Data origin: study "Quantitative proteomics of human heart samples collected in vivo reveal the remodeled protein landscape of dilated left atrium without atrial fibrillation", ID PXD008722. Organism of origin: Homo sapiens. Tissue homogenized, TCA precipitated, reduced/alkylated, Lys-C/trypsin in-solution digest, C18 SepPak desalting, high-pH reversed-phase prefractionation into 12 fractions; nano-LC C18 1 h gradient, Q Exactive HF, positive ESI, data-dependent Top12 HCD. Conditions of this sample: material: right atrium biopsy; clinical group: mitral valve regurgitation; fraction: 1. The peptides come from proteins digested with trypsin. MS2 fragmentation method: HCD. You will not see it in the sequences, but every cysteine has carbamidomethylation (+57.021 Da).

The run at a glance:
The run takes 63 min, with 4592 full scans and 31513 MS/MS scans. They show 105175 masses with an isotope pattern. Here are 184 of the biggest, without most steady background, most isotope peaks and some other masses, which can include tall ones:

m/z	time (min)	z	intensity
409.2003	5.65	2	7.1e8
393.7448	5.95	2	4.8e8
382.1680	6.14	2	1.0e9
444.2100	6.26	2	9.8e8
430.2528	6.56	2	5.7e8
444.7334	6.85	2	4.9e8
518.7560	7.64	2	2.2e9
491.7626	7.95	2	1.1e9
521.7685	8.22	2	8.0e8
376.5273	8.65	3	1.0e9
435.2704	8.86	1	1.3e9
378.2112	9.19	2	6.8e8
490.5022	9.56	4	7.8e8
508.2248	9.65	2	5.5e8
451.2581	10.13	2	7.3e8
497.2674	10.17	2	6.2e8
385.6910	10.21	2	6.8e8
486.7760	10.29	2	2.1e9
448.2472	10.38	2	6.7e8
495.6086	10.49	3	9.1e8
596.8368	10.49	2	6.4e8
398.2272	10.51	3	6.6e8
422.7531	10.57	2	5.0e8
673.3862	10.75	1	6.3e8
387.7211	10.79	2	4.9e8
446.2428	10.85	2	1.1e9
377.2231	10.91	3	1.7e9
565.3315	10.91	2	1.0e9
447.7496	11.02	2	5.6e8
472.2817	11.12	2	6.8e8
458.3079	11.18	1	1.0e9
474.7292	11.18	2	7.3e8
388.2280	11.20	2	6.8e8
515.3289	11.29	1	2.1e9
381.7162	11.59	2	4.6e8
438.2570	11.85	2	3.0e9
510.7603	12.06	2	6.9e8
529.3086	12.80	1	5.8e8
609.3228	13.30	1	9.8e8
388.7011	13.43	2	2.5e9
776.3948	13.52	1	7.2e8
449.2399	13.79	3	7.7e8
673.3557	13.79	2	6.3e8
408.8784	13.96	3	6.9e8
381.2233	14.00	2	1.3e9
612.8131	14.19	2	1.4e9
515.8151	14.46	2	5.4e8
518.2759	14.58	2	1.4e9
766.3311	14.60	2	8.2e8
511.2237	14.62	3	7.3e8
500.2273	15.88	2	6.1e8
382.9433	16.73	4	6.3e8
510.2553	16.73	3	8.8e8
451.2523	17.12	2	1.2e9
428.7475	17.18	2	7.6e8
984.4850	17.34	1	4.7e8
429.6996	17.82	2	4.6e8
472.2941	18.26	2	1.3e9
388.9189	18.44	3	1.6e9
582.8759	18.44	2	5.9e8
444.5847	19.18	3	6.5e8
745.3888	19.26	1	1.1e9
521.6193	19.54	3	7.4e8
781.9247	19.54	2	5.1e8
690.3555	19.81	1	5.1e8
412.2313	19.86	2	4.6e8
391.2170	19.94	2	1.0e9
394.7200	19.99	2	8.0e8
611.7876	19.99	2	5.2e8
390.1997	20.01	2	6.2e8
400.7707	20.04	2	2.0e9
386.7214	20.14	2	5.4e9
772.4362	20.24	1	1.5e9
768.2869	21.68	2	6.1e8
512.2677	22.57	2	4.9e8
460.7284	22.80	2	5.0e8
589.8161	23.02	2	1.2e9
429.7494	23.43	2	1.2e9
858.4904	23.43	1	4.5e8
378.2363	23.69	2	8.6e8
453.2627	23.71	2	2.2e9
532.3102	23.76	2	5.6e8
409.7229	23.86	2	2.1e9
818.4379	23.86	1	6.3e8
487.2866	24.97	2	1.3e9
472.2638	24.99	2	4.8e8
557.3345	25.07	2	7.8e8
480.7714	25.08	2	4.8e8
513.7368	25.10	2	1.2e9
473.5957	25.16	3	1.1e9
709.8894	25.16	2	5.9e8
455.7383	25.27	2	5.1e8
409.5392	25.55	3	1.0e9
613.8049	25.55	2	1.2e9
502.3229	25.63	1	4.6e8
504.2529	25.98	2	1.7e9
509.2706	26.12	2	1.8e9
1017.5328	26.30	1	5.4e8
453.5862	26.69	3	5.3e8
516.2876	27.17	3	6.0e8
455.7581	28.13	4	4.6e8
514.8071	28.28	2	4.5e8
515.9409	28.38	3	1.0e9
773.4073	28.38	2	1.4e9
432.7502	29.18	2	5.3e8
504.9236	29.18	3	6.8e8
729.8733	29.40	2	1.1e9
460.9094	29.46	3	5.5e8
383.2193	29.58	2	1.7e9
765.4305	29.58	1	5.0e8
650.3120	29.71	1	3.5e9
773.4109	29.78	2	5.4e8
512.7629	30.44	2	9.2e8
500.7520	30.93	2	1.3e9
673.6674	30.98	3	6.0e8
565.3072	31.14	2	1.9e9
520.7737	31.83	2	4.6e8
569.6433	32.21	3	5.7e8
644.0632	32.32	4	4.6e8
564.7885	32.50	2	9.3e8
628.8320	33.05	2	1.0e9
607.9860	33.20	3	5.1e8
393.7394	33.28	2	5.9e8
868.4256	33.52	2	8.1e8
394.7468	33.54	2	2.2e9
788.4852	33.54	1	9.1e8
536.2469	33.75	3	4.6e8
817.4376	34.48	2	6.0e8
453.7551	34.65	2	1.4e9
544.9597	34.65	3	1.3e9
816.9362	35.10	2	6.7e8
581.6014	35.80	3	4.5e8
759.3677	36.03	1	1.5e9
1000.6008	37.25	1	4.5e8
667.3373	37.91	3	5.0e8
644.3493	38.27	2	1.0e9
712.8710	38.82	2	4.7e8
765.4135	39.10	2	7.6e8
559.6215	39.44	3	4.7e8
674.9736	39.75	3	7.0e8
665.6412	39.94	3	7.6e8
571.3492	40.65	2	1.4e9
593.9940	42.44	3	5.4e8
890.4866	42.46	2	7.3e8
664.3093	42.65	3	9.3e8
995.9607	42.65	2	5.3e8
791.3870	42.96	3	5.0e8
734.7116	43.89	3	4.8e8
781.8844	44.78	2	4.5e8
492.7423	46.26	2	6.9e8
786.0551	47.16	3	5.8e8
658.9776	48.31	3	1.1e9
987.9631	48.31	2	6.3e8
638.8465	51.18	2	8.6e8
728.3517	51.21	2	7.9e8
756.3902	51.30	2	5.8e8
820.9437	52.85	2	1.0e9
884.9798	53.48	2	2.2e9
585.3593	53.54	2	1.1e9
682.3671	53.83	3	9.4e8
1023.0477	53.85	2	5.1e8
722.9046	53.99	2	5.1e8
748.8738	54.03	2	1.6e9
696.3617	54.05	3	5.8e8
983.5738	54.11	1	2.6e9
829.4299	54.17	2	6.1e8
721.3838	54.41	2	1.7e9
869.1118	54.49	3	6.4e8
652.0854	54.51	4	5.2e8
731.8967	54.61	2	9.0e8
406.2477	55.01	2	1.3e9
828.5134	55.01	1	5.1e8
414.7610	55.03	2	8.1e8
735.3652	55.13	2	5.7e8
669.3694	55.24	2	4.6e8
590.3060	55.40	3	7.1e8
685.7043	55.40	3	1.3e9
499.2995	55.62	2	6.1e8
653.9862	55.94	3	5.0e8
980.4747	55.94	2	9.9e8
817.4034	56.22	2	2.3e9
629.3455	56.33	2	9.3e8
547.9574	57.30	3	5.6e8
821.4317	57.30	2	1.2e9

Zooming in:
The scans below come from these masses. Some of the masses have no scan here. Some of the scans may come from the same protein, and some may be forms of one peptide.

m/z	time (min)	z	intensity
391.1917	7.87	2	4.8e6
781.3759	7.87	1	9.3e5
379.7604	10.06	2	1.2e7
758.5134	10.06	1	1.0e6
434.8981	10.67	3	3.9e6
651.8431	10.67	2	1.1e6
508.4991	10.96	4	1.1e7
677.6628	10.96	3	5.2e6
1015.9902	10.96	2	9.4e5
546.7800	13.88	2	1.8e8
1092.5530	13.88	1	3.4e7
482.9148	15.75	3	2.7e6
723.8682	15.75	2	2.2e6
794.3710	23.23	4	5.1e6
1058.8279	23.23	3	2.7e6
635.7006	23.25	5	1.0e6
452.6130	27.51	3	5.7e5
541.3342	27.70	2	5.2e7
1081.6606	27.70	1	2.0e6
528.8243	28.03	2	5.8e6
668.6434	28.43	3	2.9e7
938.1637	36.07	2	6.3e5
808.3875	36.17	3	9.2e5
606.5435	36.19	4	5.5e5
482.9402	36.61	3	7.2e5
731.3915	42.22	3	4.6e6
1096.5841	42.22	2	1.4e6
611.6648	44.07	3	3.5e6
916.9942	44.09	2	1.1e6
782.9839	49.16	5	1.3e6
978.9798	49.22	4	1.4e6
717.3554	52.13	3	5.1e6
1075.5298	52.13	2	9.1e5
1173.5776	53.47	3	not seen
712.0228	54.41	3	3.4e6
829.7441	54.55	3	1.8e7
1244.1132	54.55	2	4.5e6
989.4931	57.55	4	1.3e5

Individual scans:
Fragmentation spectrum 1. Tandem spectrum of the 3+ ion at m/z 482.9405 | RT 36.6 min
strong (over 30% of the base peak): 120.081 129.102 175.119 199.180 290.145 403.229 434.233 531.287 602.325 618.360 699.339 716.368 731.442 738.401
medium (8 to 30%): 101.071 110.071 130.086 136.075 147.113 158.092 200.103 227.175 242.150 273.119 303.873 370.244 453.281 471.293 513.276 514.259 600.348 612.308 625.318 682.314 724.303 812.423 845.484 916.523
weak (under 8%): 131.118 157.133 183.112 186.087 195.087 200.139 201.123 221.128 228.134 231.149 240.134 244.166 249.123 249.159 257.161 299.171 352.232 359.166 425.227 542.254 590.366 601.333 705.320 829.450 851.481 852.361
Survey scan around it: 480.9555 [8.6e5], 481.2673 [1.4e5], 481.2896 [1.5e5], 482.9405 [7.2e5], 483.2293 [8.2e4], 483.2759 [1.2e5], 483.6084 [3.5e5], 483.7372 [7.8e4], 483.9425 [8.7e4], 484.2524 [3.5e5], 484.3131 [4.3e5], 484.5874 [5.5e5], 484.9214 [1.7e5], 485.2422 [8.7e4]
Best candidate: KQITFLNAQIDR (secure, 99%)
Matched peaks: 175.12 y1; 290.15 y2; 403.23 y3; 531.29 y4; 602.33 y5; 716.37 y6; 829.45 y7; 257.16 b2; 370.24 b3; 471.29 b4; 618.36 b5; 731.44 b6; 845.48 b7; 916.52 b8; 158.09 y1-NH3; 273.12 y2-NH3; 513.28 y4-H2O; 514.26 y4-NH3; 699.34 y6-NH3; 812.42 y7-NH3; 240.13 b2-NH3; 120.08 b2-H2O^2; 352.23 b3-H2O; 453.28 b4-H2O; 600.35 b5-H2O; 601.33 b5-NH3; 590.37 a5; 186.09 int(NA); 200.10 int(AQ); 200.14 int(LN-CO); 221.13 int(TF-CO); 228.13 int(LN); 242.15 int(QI); 249.12 int(TF); 299.17 int(LNA); 101.07 immonium Q

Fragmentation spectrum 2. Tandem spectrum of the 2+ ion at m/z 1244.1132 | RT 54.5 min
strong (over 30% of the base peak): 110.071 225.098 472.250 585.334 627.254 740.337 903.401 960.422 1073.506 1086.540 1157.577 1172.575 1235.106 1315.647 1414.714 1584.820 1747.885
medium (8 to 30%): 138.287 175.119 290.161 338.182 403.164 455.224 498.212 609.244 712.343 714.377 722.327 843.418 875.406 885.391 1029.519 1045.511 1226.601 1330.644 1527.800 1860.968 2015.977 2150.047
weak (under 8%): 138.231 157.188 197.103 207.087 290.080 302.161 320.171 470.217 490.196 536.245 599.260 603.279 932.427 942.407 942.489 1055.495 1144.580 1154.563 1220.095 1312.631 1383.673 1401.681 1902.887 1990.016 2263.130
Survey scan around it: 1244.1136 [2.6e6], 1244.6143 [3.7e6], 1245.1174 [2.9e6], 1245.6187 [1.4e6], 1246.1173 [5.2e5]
Best candidate: HSLCELYGIVASAGSVEELPAER (secure, 99%)
Matched peaks: 175.12 y1; 472.25 y4; 585.33 y5; 714.38 y6; 843.42 y7; 942.49 y8; 1029.52 y9; 1086.54 y10; 1157.58 y11; 1315.65 y13; 1414.71 y14; 1527.80 y15; 1584.82 y16; 1747.89 y17; 1860.97 y18; 1990.02 y19; 2150.05 y20; 2263.13 y21; 225.10 b2; 338.18 b3; 498.21 b4; 627.25 b5; 740.34 b6; 903.40 b7; 960.42 b8; 1073.51 b9; 1172.58 b10; 1330.64 b12; 1401.68 b13; 1902.89 b18; 2015.98 b19; 455.22 y4-NH3; 1226.60 y12-H2O; 207.09 b2-H2O; 320.17 b3-H2O; 609.24 b5-H2O; 722.33 b6-H2O; 885.39 b7-H2O; 942.41 b8-H2O; 1055.50 b9-H2O; 1154.56 b10-H2O; 1312.63 b12-H2O; 1383.67 b13-H2O; 197.10 a2; 470.22 a4; 599.26 a5; 712.34 a6; 875.41 a7; 932.43 a8; 1045.51 a9; 1144.58 a10; 1235.11 precursor-H2O^2; 290.08 int(CE); 403.16 int(LCE); 490.20 int(SLCE); 110.07 immonium H

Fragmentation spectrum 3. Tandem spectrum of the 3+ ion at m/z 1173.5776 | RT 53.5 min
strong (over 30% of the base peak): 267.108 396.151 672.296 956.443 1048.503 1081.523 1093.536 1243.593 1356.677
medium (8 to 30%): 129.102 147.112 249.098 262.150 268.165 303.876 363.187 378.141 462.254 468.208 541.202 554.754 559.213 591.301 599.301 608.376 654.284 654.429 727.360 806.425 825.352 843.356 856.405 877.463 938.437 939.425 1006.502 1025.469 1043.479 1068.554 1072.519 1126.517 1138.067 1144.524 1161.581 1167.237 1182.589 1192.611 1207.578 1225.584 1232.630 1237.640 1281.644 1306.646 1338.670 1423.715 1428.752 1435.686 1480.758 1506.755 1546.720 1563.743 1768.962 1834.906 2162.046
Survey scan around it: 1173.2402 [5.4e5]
Best candidate: EHEYLGNLSTVLPTEGTLQENVSEASKEVSEK with an M+1 precursor (secure, 99%)
Matched peaks: 147.11 y1; 363.19 y3; 462.25 y4; 591.30 y5; 806.43 y7; 877.46 y8; 1006.50 y9; 1093.54 y10; 1192.61 y11; 1306.65 y12; 1435.69 y13; 1563.74 y14; 1834.91 y17; 2162.05 y20; 1081.52 y20^2; 1138.07 y21^2; 1281.64 y24^2; 1423.72 y27^2; 267.11 b2; 396.15 b3; 559.21 b4; 672.30 b5; 843.36 b7; 956.44 b8; 1043.48 b9; 1144.52 b10; 1243.59 b11; 1356.68 b12; 129.10 y1-H2O; 1546.72 y14-NH3; 1072.52 y20-H2O^2; 249.10 b2-H2O; 378.14 b3-H2O; 541.20 b4-H2O; 654.28 b5-H2O; 825.35 b7-H2O; 938.44 b8-H2O; 939.43 b8-NH3; 1025.47 b9-H2O; 1126.52 b10-H2O; 1225.58 b11-H2O; 1338.67 b12-H2O; 1167.24 precursor-H2O^3; 599.30 int(PTEGTL)

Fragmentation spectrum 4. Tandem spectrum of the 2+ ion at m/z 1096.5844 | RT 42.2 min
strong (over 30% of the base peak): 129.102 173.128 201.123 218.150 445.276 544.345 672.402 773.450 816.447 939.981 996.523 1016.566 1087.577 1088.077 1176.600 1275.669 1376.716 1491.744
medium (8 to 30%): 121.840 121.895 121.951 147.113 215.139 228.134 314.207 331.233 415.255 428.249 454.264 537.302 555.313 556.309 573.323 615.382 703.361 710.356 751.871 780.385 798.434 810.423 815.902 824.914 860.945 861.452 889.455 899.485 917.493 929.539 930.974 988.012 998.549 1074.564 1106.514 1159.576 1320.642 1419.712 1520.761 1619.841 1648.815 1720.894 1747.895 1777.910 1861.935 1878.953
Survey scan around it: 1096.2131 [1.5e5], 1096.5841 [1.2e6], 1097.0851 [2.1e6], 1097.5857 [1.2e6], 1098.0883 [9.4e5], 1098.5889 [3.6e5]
Best candidate: TVLTGTKN(deam)TVCSGVTGAVNLAK (secure, 99%)
Matched peaks: 147.11 y1; 218.15 y2; 331.23 y3; 445.28 y4; 544.35 y5; 615.38 y6; 672.40 y7; 773.45 y8; 929.54 y10; 1275.67 y13; 1376.72 y14; 1491.74 y15; 1619.84 y16; 810.42 y16^2; 1720.89 y17; 860.95 y17^2; 1777.91 y18; 889.46 y18^2; 1878.95 y19; 939.98 y19^2; 996.52 y20^2; 201.12 b2; 314.21 b3; 415.26 b4; 573.32 b6; 816.45 b8; 917.49 b9; 1016.57 b10; 1176.60 b11; 1320.64 b13; 1419.71 b14; 710.36 b14^2; 1520.76 b15; 1648.82 b17; 824.91 b17^2; 1747.90 b18; 1861.94 b19; 988.01 b20^2; 129.10 y1-H2O; 428.25 y4-NH3; 930.97 y19-H2O^2; 454.26 b5-H2O; 555.31 b6-H2O; 798.43 b8-H2O; 899.49 b9-H2O; 998.55 b10-H2O; 751.87 b15-H2O^2; 780.39 b16-H2O^2; 815.90 b17-H2O^2; 173.13 a2; 1087.58 precursor-H2O^2; 1088.08 precursor-NH3^2; 215.14 int(LT); 228.13 int(NL); 861.45 y17^2 M+1

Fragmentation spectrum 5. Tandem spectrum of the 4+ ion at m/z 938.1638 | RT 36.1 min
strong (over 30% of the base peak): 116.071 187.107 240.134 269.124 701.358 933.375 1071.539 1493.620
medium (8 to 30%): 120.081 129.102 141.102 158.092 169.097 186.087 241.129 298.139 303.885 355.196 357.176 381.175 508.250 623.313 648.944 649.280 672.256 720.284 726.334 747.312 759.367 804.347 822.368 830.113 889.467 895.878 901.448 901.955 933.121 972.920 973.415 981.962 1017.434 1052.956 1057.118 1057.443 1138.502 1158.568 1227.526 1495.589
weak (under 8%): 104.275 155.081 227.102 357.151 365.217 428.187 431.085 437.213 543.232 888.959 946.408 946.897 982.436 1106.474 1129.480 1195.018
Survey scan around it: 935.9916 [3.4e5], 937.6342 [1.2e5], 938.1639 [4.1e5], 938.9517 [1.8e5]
Best candidate: NAGNAEDPHTETQQPEATAAATSNPSSMTDTPGNPAAP with an M+1 precursor (probable, 90%)
Matched peaks: 116.07 y1; 187.11 y2; 355.20 y4; 623.31 y7; 186.09 b2; 357.15 b4; 428.19 b5; 672.26 b7; 1493.62 b14; 747.31 b14^2; 895.88 b17^2; 946.41 b18^2; 1017.43 b20^2; 1052.96 b21^2; 169.10 y2-H2O; 240.13 y3-H2O; 822.37 y9-NH3; 1227.53 y13-H2O; 972.92 b19-H2O^2; 973.42 b19-NH3^2; 1195.02 b24-H2O^2; 158.09 a2; 155.08 int(PG); 227.10 int(PE); 269.12 int(PGN); 298.14 int(PEA); 437.21 int(PGNPA); 508.25 int(PGNPAA)

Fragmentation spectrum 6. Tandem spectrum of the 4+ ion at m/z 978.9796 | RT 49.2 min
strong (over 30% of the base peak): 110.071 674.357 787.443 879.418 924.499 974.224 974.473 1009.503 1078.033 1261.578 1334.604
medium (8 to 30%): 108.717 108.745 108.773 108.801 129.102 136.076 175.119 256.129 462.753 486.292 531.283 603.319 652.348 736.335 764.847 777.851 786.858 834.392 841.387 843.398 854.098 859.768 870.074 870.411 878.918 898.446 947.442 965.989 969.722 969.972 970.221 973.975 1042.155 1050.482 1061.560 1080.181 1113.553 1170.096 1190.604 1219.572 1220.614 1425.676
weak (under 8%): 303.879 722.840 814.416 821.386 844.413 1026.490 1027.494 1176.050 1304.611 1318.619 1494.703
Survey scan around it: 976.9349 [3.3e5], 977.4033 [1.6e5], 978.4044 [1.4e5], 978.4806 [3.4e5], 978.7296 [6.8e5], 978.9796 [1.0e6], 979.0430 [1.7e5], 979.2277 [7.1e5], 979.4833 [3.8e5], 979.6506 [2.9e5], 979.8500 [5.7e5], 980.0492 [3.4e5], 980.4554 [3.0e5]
Best candidate: EVCRDFAVLEDHTLAHSLQEQEIEHHLASNVQR with an M+2 precursor (secure, 99%)
Matched peaks: 175.12 y1; 603.32 y5; 674.36 y6; 787.44 y7; 924.50 y8; 462.75 y8^2; 1061.56 y9; 531.28 y9^2; 1190.60 y10; 652.35 y11^2; 965.99 y16^2; 1009.50 y17^2; 1078.03 y18^2; 1113.55 y19^2; 1170.10 y20^2; 1220.61 y21^2; 859.77 y22^3; 1219.57 b10; 1334.60 b11; 736.34 b12^2; 786.86 b13^2; 843.40 b14^2; 878.92 b15^2; 947.44 b16^2; 1176.05 b20^2; 1304.61 b22^2; 870.07 b22^3; 1425.68 b24^2; 1042.16 b26^3; 777.85 b13-H2O^2; 834.39 b14-H2O^2; 870.41 b15-NH3^2; 973.98 precursor-H2O^4; 974.22 precursor-NH3^4; 110.07 immonium H; 879.42 b15^2 M+1; 974.47 precursor-NH3^4 M+1

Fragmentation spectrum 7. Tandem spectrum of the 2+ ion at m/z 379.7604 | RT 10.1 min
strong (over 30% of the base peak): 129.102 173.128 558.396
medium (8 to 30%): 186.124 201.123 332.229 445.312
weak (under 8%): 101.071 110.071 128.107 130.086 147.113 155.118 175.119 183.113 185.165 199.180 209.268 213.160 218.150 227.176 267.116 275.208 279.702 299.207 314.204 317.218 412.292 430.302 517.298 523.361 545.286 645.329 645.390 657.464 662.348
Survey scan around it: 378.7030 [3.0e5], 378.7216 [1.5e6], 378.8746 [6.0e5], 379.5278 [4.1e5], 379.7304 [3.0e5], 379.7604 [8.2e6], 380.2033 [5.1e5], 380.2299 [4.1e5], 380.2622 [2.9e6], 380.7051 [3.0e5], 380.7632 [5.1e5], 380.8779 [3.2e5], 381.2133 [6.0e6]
Best candidate: TVILGKK (secure, 99%)
Matched peaks: 147.11 y1; 275.21 y2; 332.23 y3; 445.31 y4; 558.40 y5; 279.70 y5^2; 657.46 y6; 201.12 b2; 314.20 b3; 129.10 y1-H2O; 130.09 y1-NH3; 183.11 b2-H2O; 173.13 a2; 185.17 int(VI-CO); 186.12 int(GK); 199.18 int(IL-CO); 213.16 int(VI); 227.18 int(IL); 299.21 int(LGK); 412.29 int(ILGK)

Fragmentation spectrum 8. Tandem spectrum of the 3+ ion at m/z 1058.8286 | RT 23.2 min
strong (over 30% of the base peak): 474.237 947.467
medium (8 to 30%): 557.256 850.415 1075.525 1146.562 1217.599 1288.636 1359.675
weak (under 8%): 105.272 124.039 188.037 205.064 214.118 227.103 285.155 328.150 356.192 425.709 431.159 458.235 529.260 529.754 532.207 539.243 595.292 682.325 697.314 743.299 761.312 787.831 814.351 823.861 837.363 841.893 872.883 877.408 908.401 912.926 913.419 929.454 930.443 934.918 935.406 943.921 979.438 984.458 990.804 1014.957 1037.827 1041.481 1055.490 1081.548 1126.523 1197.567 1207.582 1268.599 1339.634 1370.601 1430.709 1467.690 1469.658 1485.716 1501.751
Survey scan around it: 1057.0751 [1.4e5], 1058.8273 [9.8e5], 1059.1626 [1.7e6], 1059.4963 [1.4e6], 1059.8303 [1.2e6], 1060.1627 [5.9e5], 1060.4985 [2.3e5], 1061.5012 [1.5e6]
Best candidate: GM(ox)PETTQPDKQCGQVAAAAAAQPPASHGPER (secure, 99%)
Matched peaks: 458.24 y4; 595.29 y5; 682.33 y6; 850.42 y8; 425.71 y8^2; 947.47 y9; 474.24 y9^2; 1075.53 y10; 1146.56 y11; 1217.60 y12; 1288.64 y13; 1359.68 y14; 1430.71 y15; 1501.75 y16; 1207.58 y24^2; 1485.72 y29^2; 990.80 y29^3; 205.06 b2; 431.16 b4; 532.21 b5; 761.31 b7; 787.83 b14^2; 837.36 b15^2; 872.88 b16^2; 908.40 b17^2; 943.92 b18^2; 979.44 b19^2; 1014.96 b20^2; 929.45 y9-H2O; 930.44 y9-NH3; 529.26 y10-H2O^2; 529.75 y10-NH3^2; 697.31 b7-CH4SO; 743.30 b7-H2O; 934.92 b18-H2O^2; 935.41 b18-NH3^2; 214.12 int(AAA); 227.10 int(PE); 285.16 int(GQV); 328.15 int(PET); 356.19 int(GQVA); 557.26 int(PETTQ)

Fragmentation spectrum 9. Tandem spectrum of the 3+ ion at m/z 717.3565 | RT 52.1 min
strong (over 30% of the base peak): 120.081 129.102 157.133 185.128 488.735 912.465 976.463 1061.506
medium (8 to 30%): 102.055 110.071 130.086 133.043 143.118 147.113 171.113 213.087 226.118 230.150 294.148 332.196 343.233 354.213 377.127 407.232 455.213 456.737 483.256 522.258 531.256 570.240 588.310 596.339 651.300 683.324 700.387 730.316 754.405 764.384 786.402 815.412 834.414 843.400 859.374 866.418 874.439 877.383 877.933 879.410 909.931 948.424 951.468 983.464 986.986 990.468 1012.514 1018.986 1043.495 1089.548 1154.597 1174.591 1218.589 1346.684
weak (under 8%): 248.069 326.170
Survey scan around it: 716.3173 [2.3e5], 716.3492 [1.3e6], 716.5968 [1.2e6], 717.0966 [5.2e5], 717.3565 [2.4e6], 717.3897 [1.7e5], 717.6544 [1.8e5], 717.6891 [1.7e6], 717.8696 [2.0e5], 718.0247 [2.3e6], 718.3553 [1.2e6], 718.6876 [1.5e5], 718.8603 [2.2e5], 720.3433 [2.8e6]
Best candidate: IAFSCPQKELPDLEDLM(ox)K (secure, 99%)
Matched peaks: 147.11 y1; 294.15 y2; 407.23 y3; 522.26 y4; 651.30 y5; 764.38 y6; 879.41 y7; 976.46 y8; 488.74 y8^2; 1089.55 y9; 1218.59 y10; 1346.68 y11; 786.40 y13^2; 866.42 y14^2; 909.93 y15^2; 983.46 y16^2; 1018.99 y17^2; 185.13 b2; 332.20 b3; 1061.51 b9; 531.26 b9^2; 1174.59 b10; 129.10 y1-H2O; 130.09 y1-NH3; 230.15 y2-CH4SO; 343.23 y3-CH4SO; 700.39 y6-CH4SO; 815.41 y7-CH4SO; 912.47 y8-CH4SO; 456.74 y8-CH4SO^2; 1154.60 y10-CH4SO; 754.41 y13-CH4SO^2; 834.41 y14-CH4SO^2; 877.93 y15-CH4SO^2; 951.47 y16-CH4SO^2; 986.99 y17-CH4SO^2; 1043.50 b9-H2O; 157.13 a2; 213.09 int(PD); 226.12 int(PQ); 248.07 int(SC); 326.17 int(LPD); 354.21 int(PQK); 455.21 int(ELPD); 483.26 int(PQKE); 570.24 int(PDLED); 596.34 int(PQKEL); 683.32 int(PDLEDL); 102.06 immonium E; 120.08 immonium F; 133.04 immonium C(cam)

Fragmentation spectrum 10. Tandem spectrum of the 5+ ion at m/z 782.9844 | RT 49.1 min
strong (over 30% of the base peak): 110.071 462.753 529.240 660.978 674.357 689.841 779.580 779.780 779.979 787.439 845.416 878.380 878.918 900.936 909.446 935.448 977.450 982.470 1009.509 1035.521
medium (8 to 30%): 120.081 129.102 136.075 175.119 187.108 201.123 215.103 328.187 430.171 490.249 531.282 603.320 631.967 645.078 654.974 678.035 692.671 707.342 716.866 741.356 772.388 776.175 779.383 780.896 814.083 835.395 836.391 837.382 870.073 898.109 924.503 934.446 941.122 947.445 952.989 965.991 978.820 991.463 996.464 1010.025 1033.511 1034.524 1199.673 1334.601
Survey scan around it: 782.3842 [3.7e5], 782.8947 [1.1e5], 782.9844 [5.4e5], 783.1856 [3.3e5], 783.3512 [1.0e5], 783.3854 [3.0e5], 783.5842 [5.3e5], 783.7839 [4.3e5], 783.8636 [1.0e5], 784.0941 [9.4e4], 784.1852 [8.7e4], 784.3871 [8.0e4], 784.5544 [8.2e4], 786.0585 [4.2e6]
Best candidate: EVCRDFAVLEDHTLAHSLQEQEIEHHLASNVQR (secure, 99%)
Matched peaks: 175.12 y1; 603.32 y5; 674.36 y6; 787.44 y7; 924.50 y8; 462.75 y8^2; 531.28 y9^2; 716.87 y12^2; 780.90 y13^2; 845.42 y14^2; 909.45 y15^2; 965.99 y16^2; 1009.51 y17^2; 814.08 y21^3; 898.11 y23^3; 941.12 y24^3; 978.82 y25^3; 1035.52 y27^3; 878.38 b7; 977.45 b8; 1334.60 b11; 878.92 b15^2; 947.45 b16^2; 631.97 b16^3; 660.98 b17^3; 741.36 b19^3; 870.07 b22^3; 996.46 b25^3; 772.39 y13-NH3^2; 900.94 y15-NH3^2; 201.12 a2; 779.38 precursor-H2O^5; 779.58 precursor-NH3^5; 110.07 immonium H; 120.08 immonium F; 779.78 precursor-NH3^5 M+1; 779.98 precursor-NH3^5 M+2

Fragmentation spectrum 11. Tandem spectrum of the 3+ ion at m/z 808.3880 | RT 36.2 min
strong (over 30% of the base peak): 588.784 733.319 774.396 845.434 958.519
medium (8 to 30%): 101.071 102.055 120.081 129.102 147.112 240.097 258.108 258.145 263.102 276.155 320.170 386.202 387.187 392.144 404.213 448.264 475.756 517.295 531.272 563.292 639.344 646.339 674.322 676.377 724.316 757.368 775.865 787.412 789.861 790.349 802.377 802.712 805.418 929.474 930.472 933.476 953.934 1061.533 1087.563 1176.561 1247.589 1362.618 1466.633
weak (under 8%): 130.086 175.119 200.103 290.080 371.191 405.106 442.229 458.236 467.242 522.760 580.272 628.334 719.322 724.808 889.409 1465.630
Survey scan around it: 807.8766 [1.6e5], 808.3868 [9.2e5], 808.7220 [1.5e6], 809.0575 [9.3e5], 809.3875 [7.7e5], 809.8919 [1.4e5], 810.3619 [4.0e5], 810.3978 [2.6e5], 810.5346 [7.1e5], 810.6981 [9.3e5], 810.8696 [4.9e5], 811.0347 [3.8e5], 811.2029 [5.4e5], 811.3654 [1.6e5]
Best candidate: RYKDLEQQDCEIAQEIQEK (secure, 99%)
Matched peaks: 147.11 y1; 276.16 y2; 404.21 y3; 517.30 y4; 646.34 y5; 774.40 y6; 845.43 y7; 958.52 y8; 1087.56 y9; 1247.59 y10; 1362.62 y11; 320.17 b2; 448.26 b3; 563.29 b4; 676.38 b5; 805.42 b6; 933.48 b7; 467.24 b7^2; 1061.53 b8; 531.27 b8^2; 1176.56 b9; 588.78 b9^2; 1465.63 b11; 733.32 b11^2; 789.86 b12^2; 889.41 b14^2; 953.93 b15^2; 129.10 y1-H2O; 130.09 y1-NH3; 258.15 y2-H2O; 386.20 y3-H2O; 387.19 y3-NH3; 628.33 y5-H2O; 757.37 y6-NH3; 787.41 b6-H2O; 458.24 b7-H2O^2; 522.76 b8-NH3^2; 580.27 b9-NH3^2; 724.32 b11-H2O^2; 724.81 b11-NH3^2; 802.38 precursor-H2O^3; 802.71 precursor-NH3^3; 200.10 int(AQ); 240.10 int(EQ-H2O); 258.11 int(EQ); 290.08 int(CE); 371.19 int(LEQ); 405.11 int(DCE); 442.23 int(EIAQ); 101.07 immonium Q; 102.06 immonium E; 1466.63 b11 M+1

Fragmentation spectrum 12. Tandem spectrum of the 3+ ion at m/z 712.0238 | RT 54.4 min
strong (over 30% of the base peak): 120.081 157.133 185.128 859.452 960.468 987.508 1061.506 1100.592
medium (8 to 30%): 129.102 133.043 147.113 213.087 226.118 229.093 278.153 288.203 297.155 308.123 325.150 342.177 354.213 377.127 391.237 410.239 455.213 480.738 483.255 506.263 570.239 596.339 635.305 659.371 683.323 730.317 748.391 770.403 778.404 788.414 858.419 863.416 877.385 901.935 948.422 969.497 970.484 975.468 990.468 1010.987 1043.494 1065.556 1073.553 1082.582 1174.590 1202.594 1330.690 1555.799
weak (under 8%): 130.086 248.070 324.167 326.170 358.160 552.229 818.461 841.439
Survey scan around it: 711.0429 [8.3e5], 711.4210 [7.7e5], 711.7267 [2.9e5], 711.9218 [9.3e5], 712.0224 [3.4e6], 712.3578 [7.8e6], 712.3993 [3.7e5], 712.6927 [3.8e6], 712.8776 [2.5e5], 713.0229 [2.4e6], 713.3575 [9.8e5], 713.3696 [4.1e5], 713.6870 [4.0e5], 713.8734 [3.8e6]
Against scan 9, the neutral mass is about 16.00 Da lighter. The peaks in common include that scan's b2, b9, b10 and y1. Shifted by that mass: scan 9's y2 to 278.15, y3 to 391.24, y4 to 506.26, y5 to 635.31, y6 to 748.39.
Best candidate: IAFSCPQKELPDLEDLMK (secure, 99%)
Matched peaks: 147.11 y1; 278.15 y2; 391.24 y3; 506.26 y4; 635.31 y5; 748.39 y6; 863.42 y7; 960.47 y8; 480.74 y8^2; 1073.55 y9; 1202.59 y10; 1330.69 y11; 1555.80 y13; 778.40 y13^2; 858.42 y14^2; 901.94 y15^2; 975.47 y16^2; 1010.99 y17^2; 185.13 b2; 1061.51 b9; 1174.59 b10; 129.10 y1-H2O; 130.09 y1-NH3; 1043.49 b9-H2O; 157.13 a2; 213.09 int(PD); 226.12 int(PQ); 248.07 int(SC); 326.17 int(LPD); 354.21 int(PQK); 358.16 int(DLE); 455.21 int(ELPD); 483.26 int(PQKE); 570.24 int(PDLED); 596.34 int(PQKEL); 683.32 int(PDLEDL); 120.08 immonium F; 133.04 immonium C(cam)

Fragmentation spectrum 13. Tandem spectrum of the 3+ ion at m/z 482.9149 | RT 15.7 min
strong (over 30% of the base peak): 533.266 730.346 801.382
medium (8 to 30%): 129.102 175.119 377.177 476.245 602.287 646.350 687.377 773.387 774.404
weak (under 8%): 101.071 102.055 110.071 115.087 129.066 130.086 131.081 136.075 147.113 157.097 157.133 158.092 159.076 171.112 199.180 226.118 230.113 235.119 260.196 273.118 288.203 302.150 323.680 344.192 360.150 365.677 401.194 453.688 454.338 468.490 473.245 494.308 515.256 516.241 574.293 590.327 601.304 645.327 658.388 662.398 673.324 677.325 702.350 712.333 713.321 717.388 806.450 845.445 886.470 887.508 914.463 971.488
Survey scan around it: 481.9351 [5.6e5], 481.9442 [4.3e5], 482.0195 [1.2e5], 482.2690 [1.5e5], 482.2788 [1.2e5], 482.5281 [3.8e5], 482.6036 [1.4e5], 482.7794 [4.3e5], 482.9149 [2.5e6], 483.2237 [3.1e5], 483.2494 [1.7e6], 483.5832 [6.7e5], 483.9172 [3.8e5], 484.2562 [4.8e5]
Best candidate: SRTQEAGALGVSDR (secure, 99%)
Matched peaks: 175.12 y1; 377.18 y3; 476.25 y4; 533.27 y5; 646.35 y6; 323.68 y6^2; 717.39 y7; 774.40 y8; 845.45 y9; 473.25 b4; 602.29 b5; 673.32 b6; 730.35 b7; 365.68 b7^2; 801.38 b8; 401.19 b8^2; 914.46 b9; 971.49 b10; 158.09 y1-NH3; 273.12 y2-NH3; 360.15 y3-NH3; 230.11 y4-NH3^2; 515.26 y5-H2O; 516.24 y5-NH3; 712.33 b7-H2O; 713.32 b7-NH3; 574.29 a5; 645.33 a6; 702.35 a7; 773.39 a8; 886.47 a9; 129.07 int(AG); 129.10 int(GV-CO); 157.10 int(GV); 171.11 int(LG); 101.07 immonium Q; 102.06 immonium E

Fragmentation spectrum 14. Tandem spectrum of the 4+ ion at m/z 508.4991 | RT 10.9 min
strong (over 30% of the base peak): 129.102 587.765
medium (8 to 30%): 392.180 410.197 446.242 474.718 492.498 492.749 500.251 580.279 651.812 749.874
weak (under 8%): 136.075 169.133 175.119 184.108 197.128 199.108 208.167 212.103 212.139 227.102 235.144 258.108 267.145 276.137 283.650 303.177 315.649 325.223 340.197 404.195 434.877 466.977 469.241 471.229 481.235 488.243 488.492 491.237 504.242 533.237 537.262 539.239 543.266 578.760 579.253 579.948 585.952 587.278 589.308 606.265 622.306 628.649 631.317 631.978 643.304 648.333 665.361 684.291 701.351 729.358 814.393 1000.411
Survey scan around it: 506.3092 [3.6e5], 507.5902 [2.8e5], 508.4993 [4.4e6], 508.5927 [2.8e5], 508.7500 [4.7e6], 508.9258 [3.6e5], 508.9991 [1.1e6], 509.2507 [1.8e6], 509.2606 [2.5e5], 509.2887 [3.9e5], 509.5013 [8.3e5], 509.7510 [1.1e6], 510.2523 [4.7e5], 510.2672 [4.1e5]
Best candidate: M(ox)KQEPVKPEEGRDMANR (secure, 99%)
Matched peaks: 175.12 y1; 491.24 y4; 606.27 y5; 410.20 y7^2; 474.72 y8^2; 539.24 y9^2; 587.77 y10^2; 392.18 y10^3; 651.81 y11^2; 434.88 y11^3; 701.35 y12^2; 749.87 y13^2; 500.25 y13^3; 814.39 y14^2; 543.27 y14^3; 585.95 y15^3; 628.65 y16^3; 276.14 b2; 404.20 b3; 533.24 b4; 315.65 b5^2; 729.36 b6; 578.76 y10-H2O^2; 579.25 y10-NH3^2; 643.30 y11-NH3^2; 212.14 b2-CH4SO; 340.20 b3-CH4SO; 665.36 b6-CH4SO; 469.24 b8-NH3^2; 492.50 precursor-CH4SO^4; 504.24 precursor-NH3^4; 169.13 int(PV-CO); 197.13 int(PV); 199.11 int(EP-CO); 227.10 int(EP); 258.11 int(QE); 325.22 int(PVK); 684.29 int(PEEGRD); 492.75 precursor-CH4SO^4 M+1

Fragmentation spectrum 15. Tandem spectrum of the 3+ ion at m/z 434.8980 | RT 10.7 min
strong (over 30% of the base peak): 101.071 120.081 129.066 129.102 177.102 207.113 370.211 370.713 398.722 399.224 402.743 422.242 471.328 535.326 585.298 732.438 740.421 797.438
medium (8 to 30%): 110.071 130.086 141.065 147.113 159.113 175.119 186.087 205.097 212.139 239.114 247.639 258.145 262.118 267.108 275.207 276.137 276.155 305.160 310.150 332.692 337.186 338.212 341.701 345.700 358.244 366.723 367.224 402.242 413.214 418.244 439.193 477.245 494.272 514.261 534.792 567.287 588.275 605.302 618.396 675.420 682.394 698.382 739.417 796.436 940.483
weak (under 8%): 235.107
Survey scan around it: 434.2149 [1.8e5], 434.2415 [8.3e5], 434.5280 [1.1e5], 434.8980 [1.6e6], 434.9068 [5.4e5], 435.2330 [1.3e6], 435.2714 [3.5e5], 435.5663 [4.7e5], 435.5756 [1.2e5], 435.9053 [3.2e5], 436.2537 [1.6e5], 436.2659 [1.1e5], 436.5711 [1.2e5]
Best candidate: SFKNQIATHEK (secure, 99%)
Matched peaks: 147.11 y1; 276.16 y2; 413.21 y3; 207.11 y3^2; 514.26 y4; 585.30 y5; 698.38 y6; 940.48 y8; 534.79 y9^2; 235.11 b2; 477.25 b4; 605.30 b5; 129.10 y1-H2O; 130.09 y1-NH3; 258.15 y2-H2O; 567.29 y5-H2O; 588.28 b5-NH3; 310.15 int(ATH); 439.19 int(ATHE); 101.07 immonium Q; 110.07 immonium H; 120.08 immonium F
Probable co-eluting peptide: AGGFLM(ox)KK, charge 2, m/z 434.24; its peaks: 129.07 b2; 186.09 b3; 275.21 y2; 422.24 y3; 535.33 y4; 682.39 y5; 739.42 y6; 796.44 y7

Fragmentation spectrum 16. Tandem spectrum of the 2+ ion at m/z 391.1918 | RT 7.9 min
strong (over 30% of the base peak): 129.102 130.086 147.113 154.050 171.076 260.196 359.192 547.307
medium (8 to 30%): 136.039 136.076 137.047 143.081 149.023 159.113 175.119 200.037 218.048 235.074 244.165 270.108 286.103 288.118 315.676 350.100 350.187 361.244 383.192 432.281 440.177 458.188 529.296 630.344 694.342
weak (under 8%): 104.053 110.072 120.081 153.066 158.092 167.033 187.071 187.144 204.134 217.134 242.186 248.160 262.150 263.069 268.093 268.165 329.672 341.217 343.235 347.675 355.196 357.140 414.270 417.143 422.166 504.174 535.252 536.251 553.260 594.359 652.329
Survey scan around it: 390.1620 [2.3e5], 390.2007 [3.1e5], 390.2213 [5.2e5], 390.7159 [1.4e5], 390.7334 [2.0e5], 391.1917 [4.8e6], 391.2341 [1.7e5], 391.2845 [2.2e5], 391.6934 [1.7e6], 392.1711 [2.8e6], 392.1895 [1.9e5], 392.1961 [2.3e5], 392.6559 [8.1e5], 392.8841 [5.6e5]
Best candidate: SM(ox)DATLK (secure, 99%)
Matched peaks: 147.11 y1; 260.20 y2; 361.24 y3; 432.28 y4; 547.31 y5; 694.34 y6; 347.68 y6^2; 235.07 b2; 350.10 b3; 129.10 y1-H2O; 130.09 y1-NH3; 242.19 y2-H2O; 343.24 y3-H2O; 414.27 y4-H2O; 529.30 y5-H2O; 630.34 y6-CH4SO; 315.68 y6-CH4SO^2; 171.08 b2-CH4SO; 286.10 b3-CH4SO; 357.14 b4-CH4SO; 458.19 b5-CH4SO; 504.17 b5-H2O; 359.19 precursor-CH4SO^2; 270.11 int(DAT-H2O); 288.12 int(DAT); 104.05 immonium M

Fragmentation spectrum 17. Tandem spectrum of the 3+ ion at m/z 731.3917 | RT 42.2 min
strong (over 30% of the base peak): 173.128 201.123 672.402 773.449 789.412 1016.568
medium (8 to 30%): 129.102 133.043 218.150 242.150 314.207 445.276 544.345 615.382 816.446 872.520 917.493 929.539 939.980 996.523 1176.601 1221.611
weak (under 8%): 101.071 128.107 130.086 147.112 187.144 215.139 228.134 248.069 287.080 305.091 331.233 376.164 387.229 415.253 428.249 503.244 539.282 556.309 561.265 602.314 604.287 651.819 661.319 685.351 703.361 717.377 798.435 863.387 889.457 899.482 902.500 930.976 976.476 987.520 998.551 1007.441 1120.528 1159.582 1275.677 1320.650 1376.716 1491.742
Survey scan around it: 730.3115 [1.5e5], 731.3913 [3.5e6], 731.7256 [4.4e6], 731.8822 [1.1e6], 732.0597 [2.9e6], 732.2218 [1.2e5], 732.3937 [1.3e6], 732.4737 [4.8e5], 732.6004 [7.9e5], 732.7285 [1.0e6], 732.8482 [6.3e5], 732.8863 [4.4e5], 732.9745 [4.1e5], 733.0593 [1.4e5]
The same neutral mass as scan 4, in a different charge state and at about the same time. Recurring here: that scan's y8, y10, y13, y14, y15, y18^2, y19^2 and y20^2.
Best candidate: TVLTGTKN(deam)TVCSGVTGAVNLAK (secure, 99%)
Matched peaks: 147.11 y1; 218.15 y2; 331.23 y3; 445.28 y4; 544.35 y5; 615.38 y6; 672.40 y7; 773.45 y8; 387.23 y8^2; 872.52 y9; 929.54 y10; 1275.68 y13; 1376.72 y14; 1491.74 y15; 889.46 y18^2; 939.98 y19^2; 996.52 y20^2; 201.12 b2; 314.21 b3; 415.25 b4; 816.45 b8; 917.49 b9; 1016.57 b10; 1320.65 b13; 129.10 y1-H2O; 130.09 y1-NH3; 428.25 y4-NH3; 930.98 y19-H2O^2; 987.52 y20-H2O^2; 798.44 b8-H2O; 899.48 b9-H2O; 998.55 b10-H2O; 651.82 b13-H2O^2; 173.13 a2; 187.14 int(LT-CO); 215.14 int(LT); 228.13 int(NL); 248.07 int(CS); 287.08 int(CSG-H2O); 305.09 int(CSG); 133.04 immonium C(cam)

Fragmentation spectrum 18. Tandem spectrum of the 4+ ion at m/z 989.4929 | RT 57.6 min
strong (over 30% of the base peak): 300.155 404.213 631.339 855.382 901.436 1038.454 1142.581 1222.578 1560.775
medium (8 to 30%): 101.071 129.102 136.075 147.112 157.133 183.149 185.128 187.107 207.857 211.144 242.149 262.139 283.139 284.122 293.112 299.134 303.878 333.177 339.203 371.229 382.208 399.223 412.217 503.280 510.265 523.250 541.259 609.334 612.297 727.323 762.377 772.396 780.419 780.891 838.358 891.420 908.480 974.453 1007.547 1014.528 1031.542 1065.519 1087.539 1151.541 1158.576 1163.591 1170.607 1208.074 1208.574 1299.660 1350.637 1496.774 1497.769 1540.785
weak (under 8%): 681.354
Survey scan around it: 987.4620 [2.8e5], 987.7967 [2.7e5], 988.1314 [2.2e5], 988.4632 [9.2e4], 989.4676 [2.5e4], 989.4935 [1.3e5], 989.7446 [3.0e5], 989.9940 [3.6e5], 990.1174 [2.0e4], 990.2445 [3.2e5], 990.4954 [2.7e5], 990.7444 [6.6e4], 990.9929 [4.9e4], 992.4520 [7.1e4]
Best candidate: AIDVPGQVQVYELQPSNLEADQPLQAIM(ox)EMGAVAADK (secure, 99%)
Matched peaks: 147.11 y1; 262.14 y2; 333.18 y3; 404.21 y4; 503.28 y5; 631.34 y7; 762.38 y8; 891.42 y9; 1038.45 y10; 1151.54 y11; 1222.58 y12; 1350.64 y13; 1560.78 y15; 780.89 y15^2; 1208.07 y23^2; 185.13 b2; 300.16 b3; 399.22 b4; 681.35 b7; 780.42 b8; 908.48 b9; 1007.55 b10; 1170.61 b11; 1299.66 b12; 1540.79 b14; 129.10 y1-H2O; 974.45 y10-CH4SO; 1087.54 y11-CH4SO; 1158.58 y12-CH4SO; 1496.77 y15-CH4SO; 157.13 a2; 371.23 a4; 183.15 int(PL-CO); 211.14 int(PL); 242.15 int(LQ); 283.14 int(PGQ); 293.11 int(YE); 299.13 int(PSN); 339.20 int(LQP); 382.21 int(VPGQ); 412.22 int(PSNL); 510.27 int(PGQVQ); 541.26 int(PSNLE); 609.33 int(PGQVQV); 612.30 int(PSNLEA); 101.07 immonium Q; 136.08 immonium Y; 1208.57 y23^2 M+1; 1497.77 y15-CH4SO M+1

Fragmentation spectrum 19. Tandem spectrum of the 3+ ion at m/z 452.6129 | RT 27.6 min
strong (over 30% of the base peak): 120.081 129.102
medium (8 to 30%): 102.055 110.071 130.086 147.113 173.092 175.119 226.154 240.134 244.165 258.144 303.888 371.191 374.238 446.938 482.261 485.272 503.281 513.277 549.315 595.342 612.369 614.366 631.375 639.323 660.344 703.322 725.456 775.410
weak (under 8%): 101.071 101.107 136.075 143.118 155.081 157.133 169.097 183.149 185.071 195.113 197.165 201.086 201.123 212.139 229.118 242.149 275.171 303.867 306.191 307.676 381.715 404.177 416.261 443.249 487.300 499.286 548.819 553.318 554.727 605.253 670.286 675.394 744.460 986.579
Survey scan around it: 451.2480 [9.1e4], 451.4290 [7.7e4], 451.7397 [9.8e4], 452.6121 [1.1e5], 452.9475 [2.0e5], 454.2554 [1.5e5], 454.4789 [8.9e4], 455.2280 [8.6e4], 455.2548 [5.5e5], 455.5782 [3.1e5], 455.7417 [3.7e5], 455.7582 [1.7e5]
Best candidate: KLQELIKEVQK (secure, 99%)
Matched peaks: 147.11 y1; 275.17 y2; 374.24 y3; 503.28 y4; 631.38 y5; 744.46 y6; 986.58 y8; 614.37 y10^2; 499.29 b4; 612.37 b5; 725.46 b6; 129.10 y1-H2O; 130.09 y1-NH3; 258.14 y2-NH3; 485.27 y4-H2O; 307.68 y5-NH3^2; 548.82 y9-H2O^2; 549.32 y9-NH3^2; 482.26 b4-NH3; 595.34 b5-NH3; 101.11 a1; 446.94 precursor-NH3^3; 371.19 int(LQE); 101.07 immonium Q; 102.06 immonium E

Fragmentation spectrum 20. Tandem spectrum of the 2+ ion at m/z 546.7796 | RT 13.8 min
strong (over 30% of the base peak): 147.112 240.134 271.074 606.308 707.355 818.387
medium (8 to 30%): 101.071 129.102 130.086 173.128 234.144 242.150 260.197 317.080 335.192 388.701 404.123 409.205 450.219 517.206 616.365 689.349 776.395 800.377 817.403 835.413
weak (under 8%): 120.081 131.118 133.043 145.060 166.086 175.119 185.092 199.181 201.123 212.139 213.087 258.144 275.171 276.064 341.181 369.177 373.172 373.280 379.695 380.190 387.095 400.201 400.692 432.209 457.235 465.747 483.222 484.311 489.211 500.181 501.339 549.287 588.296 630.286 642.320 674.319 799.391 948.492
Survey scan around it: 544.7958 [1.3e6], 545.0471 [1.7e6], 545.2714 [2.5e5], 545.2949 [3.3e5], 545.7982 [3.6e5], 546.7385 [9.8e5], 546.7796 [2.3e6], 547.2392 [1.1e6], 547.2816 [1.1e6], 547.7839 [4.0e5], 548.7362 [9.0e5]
Best candidate: GSIQTGVDTSK (secure, 99%)
Matched peaks: 147.11 y1; 234.14 y2; 335.19 y3; 450.22 y4; 549.29 y5; 606.31 y6; 707.36 y7; 835.41 y8; 948.49 y9; 145.06 b2; 258.14 b3; 129.10 y1-H2O; 130.09 y1-NH3; 432.21 y4-H2O; 588.30 y6-H2O; 689.35 y7-H2O; 817.40 y8-H2O; 818.39 y8-NH3; 409.21 y8-H2O^2; 465.75 y9-H2O^2; 240.13 b3-H2O; 369.18 b4-NH3; 173.13 int(SI-CO); 201.12 int(SI); 242.15 int(IQ); 373.17 int(TGVD); 101.07 immonium Q

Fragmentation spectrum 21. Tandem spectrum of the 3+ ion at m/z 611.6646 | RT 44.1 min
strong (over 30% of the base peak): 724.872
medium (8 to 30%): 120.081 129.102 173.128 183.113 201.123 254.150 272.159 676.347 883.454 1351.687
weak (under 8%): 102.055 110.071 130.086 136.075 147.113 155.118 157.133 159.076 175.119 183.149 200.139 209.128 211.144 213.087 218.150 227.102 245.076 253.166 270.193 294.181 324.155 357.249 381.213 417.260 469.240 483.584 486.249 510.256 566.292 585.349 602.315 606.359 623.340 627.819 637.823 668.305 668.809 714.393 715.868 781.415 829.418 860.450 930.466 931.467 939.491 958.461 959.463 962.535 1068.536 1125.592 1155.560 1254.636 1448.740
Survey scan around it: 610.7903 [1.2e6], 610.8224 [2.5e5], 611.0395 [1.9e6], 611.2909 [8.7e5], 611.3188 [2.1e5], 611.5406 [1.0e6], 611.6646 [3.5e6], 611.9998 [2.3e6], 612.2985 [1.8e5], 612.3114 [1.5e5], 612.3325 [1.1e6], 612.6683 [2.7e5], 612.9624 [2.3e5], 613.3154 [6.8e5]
Best candidate: LSALPPEGGKPYLESFK (secure, 99%)
Matched peaks: 147.11 y1; 294.18 y2; 381.21 y3; 510.26 y4; 623.34 y5; 883.45 y7; 1125.59 y10; 1254.64 y11; 627.82 y11^2; 1351.69 y12; 676.35 y12^2; 1448.74 y13; 724.87 y13^2; 781.42 y14^2; 860.45 y16^2; 201.12 b2; 272.16 b3; 129.10 y1-H2O; 130.09 y1-NH3; 715.87 y13-H2O^2; 183.11 b2-H2O; 254.15 b3-H2O; 173.13 a2; 159.08 int(SA); 183.15 int(LP-CO); 211.14 int(LP); 227.10 int(PE); 324.16 int(PPE); 469.24 int(PEGGK); 566.29 int(PPEGGK); 102.06 immonium E; 120.08 immonium F; 136.08 immonium Y

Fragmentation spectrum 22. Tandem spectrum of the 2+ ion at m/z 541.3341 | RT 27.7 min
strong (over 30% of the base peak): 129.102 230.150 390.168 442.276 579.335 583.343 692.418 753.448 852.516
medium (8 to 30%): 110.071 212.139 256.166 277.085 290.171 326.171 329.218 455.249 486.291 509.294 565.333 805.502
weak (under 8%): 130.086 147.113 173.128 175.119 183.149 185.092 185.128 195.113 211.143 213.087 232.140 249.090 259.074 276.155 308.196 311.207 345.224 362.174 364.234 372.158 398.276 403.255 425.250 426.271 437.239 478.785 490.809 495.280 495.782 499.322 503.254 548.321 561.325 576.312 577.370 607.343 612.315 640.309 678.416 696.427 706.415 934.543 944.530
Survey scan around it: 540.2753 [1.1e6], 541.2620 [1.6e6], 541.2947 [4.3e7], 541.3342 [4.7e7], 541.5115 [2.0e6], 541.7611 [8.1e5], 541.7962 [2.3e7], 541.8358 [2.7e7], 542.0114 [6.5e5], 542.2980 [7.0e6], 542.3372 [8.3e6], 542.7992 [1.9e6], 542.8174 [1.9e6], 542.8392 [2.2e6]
Best candidate: TKVGLPPLEK (secure, 99%)
Matched peaks: 147.11 y1; 276.16 y2; 486.29 y4; 583.34 y5; 696.43 y6; 753.45 y7; 852.52 y8; 490.81 y9^2; 230.15 b2; 329.22 b3; 499.32 b5; 129.10 y1-H2O; 130.09 y1-NH3; 565.33 y5-H2O; 678.42 y6-H2O; 212.14 b2-H2O; 311.21 b3-H2O; 308.20 int(LPP); 398.28 int(KVGL); 437.24 int(PPLE)
Probable co-eluting peptide: M(ox)ELLHPLGR, charge 2, m/z 541.29; its peaks: 175.12 y1; 232.14 y2; 277.09 b2; 345.22 y3; 390.17 b3; 442.28 y4; 503.25 b4; 579.34 y5; 640.31 b5; 692.42 y6; 805.50 y7; 934.54 y8

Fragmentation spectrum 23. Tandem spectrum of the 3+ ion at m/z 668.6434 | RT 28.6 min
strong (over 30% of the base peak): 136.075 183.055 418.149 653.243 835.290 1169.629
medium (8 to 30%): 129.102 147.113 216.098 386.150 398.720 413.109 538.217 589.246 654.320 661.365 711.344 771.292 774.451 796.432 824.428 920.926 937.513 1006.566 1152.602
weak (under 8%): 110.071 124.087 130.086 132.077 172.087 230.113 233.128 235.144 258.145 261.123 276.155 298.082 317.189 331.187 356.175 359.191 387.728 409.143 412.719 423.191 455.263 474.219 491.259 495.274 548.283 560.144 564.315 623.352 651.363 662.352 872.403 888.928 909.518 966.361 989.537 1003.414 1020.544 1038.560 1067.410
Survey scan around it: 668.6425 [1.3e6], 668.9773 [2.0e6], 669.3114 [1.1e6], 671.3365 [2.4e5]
Best candidate: unknown

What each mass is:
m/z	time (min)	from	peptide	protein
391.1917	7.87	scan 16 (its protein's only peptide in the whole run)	SM(ox)DATLK	CHMP1B (rests on one peptide)
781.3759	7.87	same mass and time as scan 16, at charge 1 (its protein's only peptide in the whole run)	SM(ox)DATLK	CHMP1B (rests on one peptide)
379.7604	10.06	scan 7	TVILGKK	SYNM
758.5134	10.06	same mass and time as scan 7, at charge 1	TVILGKK	SYNM
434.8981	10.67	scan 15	SFKNQIATHEK	MIA3
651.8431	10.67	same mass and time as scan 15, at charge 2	SFKNQIATHEK	MIA3
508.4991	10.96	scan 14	M(ox)KQEPVKPEEGRDMANR	RHOA
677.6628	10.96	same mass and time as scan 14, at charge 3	M(ox)KQEPVKPEEGRDMANR	RHOA
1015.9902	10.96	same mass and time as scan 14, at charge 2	M(ox)KQEPVKPEEGRDMANR	RHOA
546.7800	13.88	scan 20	GSIQTGVDTSK	PLIN4
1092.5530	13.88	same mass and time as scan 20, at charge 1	GSIQTGVDTSK	PLIN4
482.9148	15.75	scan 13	SRTQEAGALGVSDR	SYNM
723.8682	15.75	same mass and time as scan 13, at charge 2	SRTQEAGALGVSDR	SYNM
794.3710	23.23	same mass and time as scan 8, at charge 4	GM(ox)PETTQPDKQCGQVAAAAAAQPPASHGPER	BAG3
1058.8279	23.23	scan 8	GM(ox)PETTQPDKQCGQVAAAAAAQPPASHGPER	BAG3
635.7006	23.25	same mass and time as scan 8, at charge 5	GM(ox)PETTQPDKQCGQVAAAAAAQPPASHGPER	BAG3
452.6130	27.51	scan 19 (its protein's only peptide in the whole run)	KLQELIKEVQK	FCHO2 (rests on one peptide)
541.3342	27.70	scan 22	TKVGLPPLEK	HADHB
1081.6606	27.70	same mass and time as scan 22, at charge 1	TKVGLPPLEK	HADHB
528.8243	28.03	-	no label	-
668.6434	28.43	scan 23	no label	-
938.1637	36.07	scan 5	NAGNAEDPHTETQQPEATAAATSNPSSMTDTPGNPAAP with an M+1 precursor	BAG3
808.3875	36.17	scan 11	RYKDLEQQDCEIAQEIQEK	CCDC50
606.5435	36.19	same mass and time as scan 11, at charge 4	RYKDLEQQDCEIAQEIQEK	CCDC50
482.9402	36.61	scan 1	KQITFLNAQIDR	RGS6
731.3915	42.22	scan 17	TVLTGTKN(deam)TVCSGVTGAVNLAK	PLIN4
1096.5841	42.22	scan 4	TVLTGTKN(deam)TVCSGVTGAVNLAK	PLIN4
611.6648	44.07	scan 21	LSALPPEGGKPYLESFK	RTN4
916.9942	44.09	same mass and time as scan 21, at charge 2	LSALPPEGGKPYLESFK	RTN4
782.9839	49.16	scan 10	EVCRDFAVLEDHTLAHSLQEQEIEHHLASNVQR	CCDC50
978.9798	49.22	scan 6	EVCRDFAVLEDHTLAHSLQEQEIEHHLASNVQR with an M+2 precursor	CCDC50
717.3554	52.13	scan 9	IAFSCPQKELPDLEDLM(ox)K	GLOD4
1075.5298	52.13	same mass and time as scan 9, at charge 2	IAFSCPQKELPDLEDLM(ox)K	GLOD4
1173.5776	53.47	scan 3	EHEYLGNLSTVLPTEGTLQENVSEASKEVSEK with an M+1 precursor	RTN4
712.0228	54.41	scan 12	IAFSCPQKELPDLEDLMK	GLOD4
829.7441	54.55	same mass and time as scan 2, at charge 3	HSLCELYGIVASAGSVEELPAER	PLIN4
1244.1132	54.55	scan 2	HSLCELYGIVASAGSVEELPAER	PLIN4
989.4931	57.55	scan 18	AIDVPGQVQVYELQPSNLEADQPLQAIM(ox)EMGAVAADK	BAG3

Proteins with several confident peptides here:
- Scans 2, 4, 17 and 20: 3 peptides of Perilipin-4 (PLIN4, Q96Q06). These scans cover residues 251-261, 361-382 and 1307-1329 of its 1371 residues.
- Scans 3 and 21: 2 peptides of Reticulon-4 (RTN4, Q9NQC3). These scans cover residues 248-279 and 788-804 of its 1192 residues.
- Scans 5, 8 and 18: 3 peptides of BAG family molecular chaperone regulator 3 (BAG3, O95817). These scans cover residues 140-170, 498-534 and 538-575 of its 575 residues.
- Scans 6, 10 and 11: 2 peptides of Coiled-coil domain-containing protein 50 (CCDC50, Q8IVM0). These scans cover residues 16-48 and 76-94 of its 306 residues.
- Scans 7 and 13: 2 peptides of Synemin (SYNM, O15061). These scans cover residues 493-499 and 1474-1487 of its 1565 residues.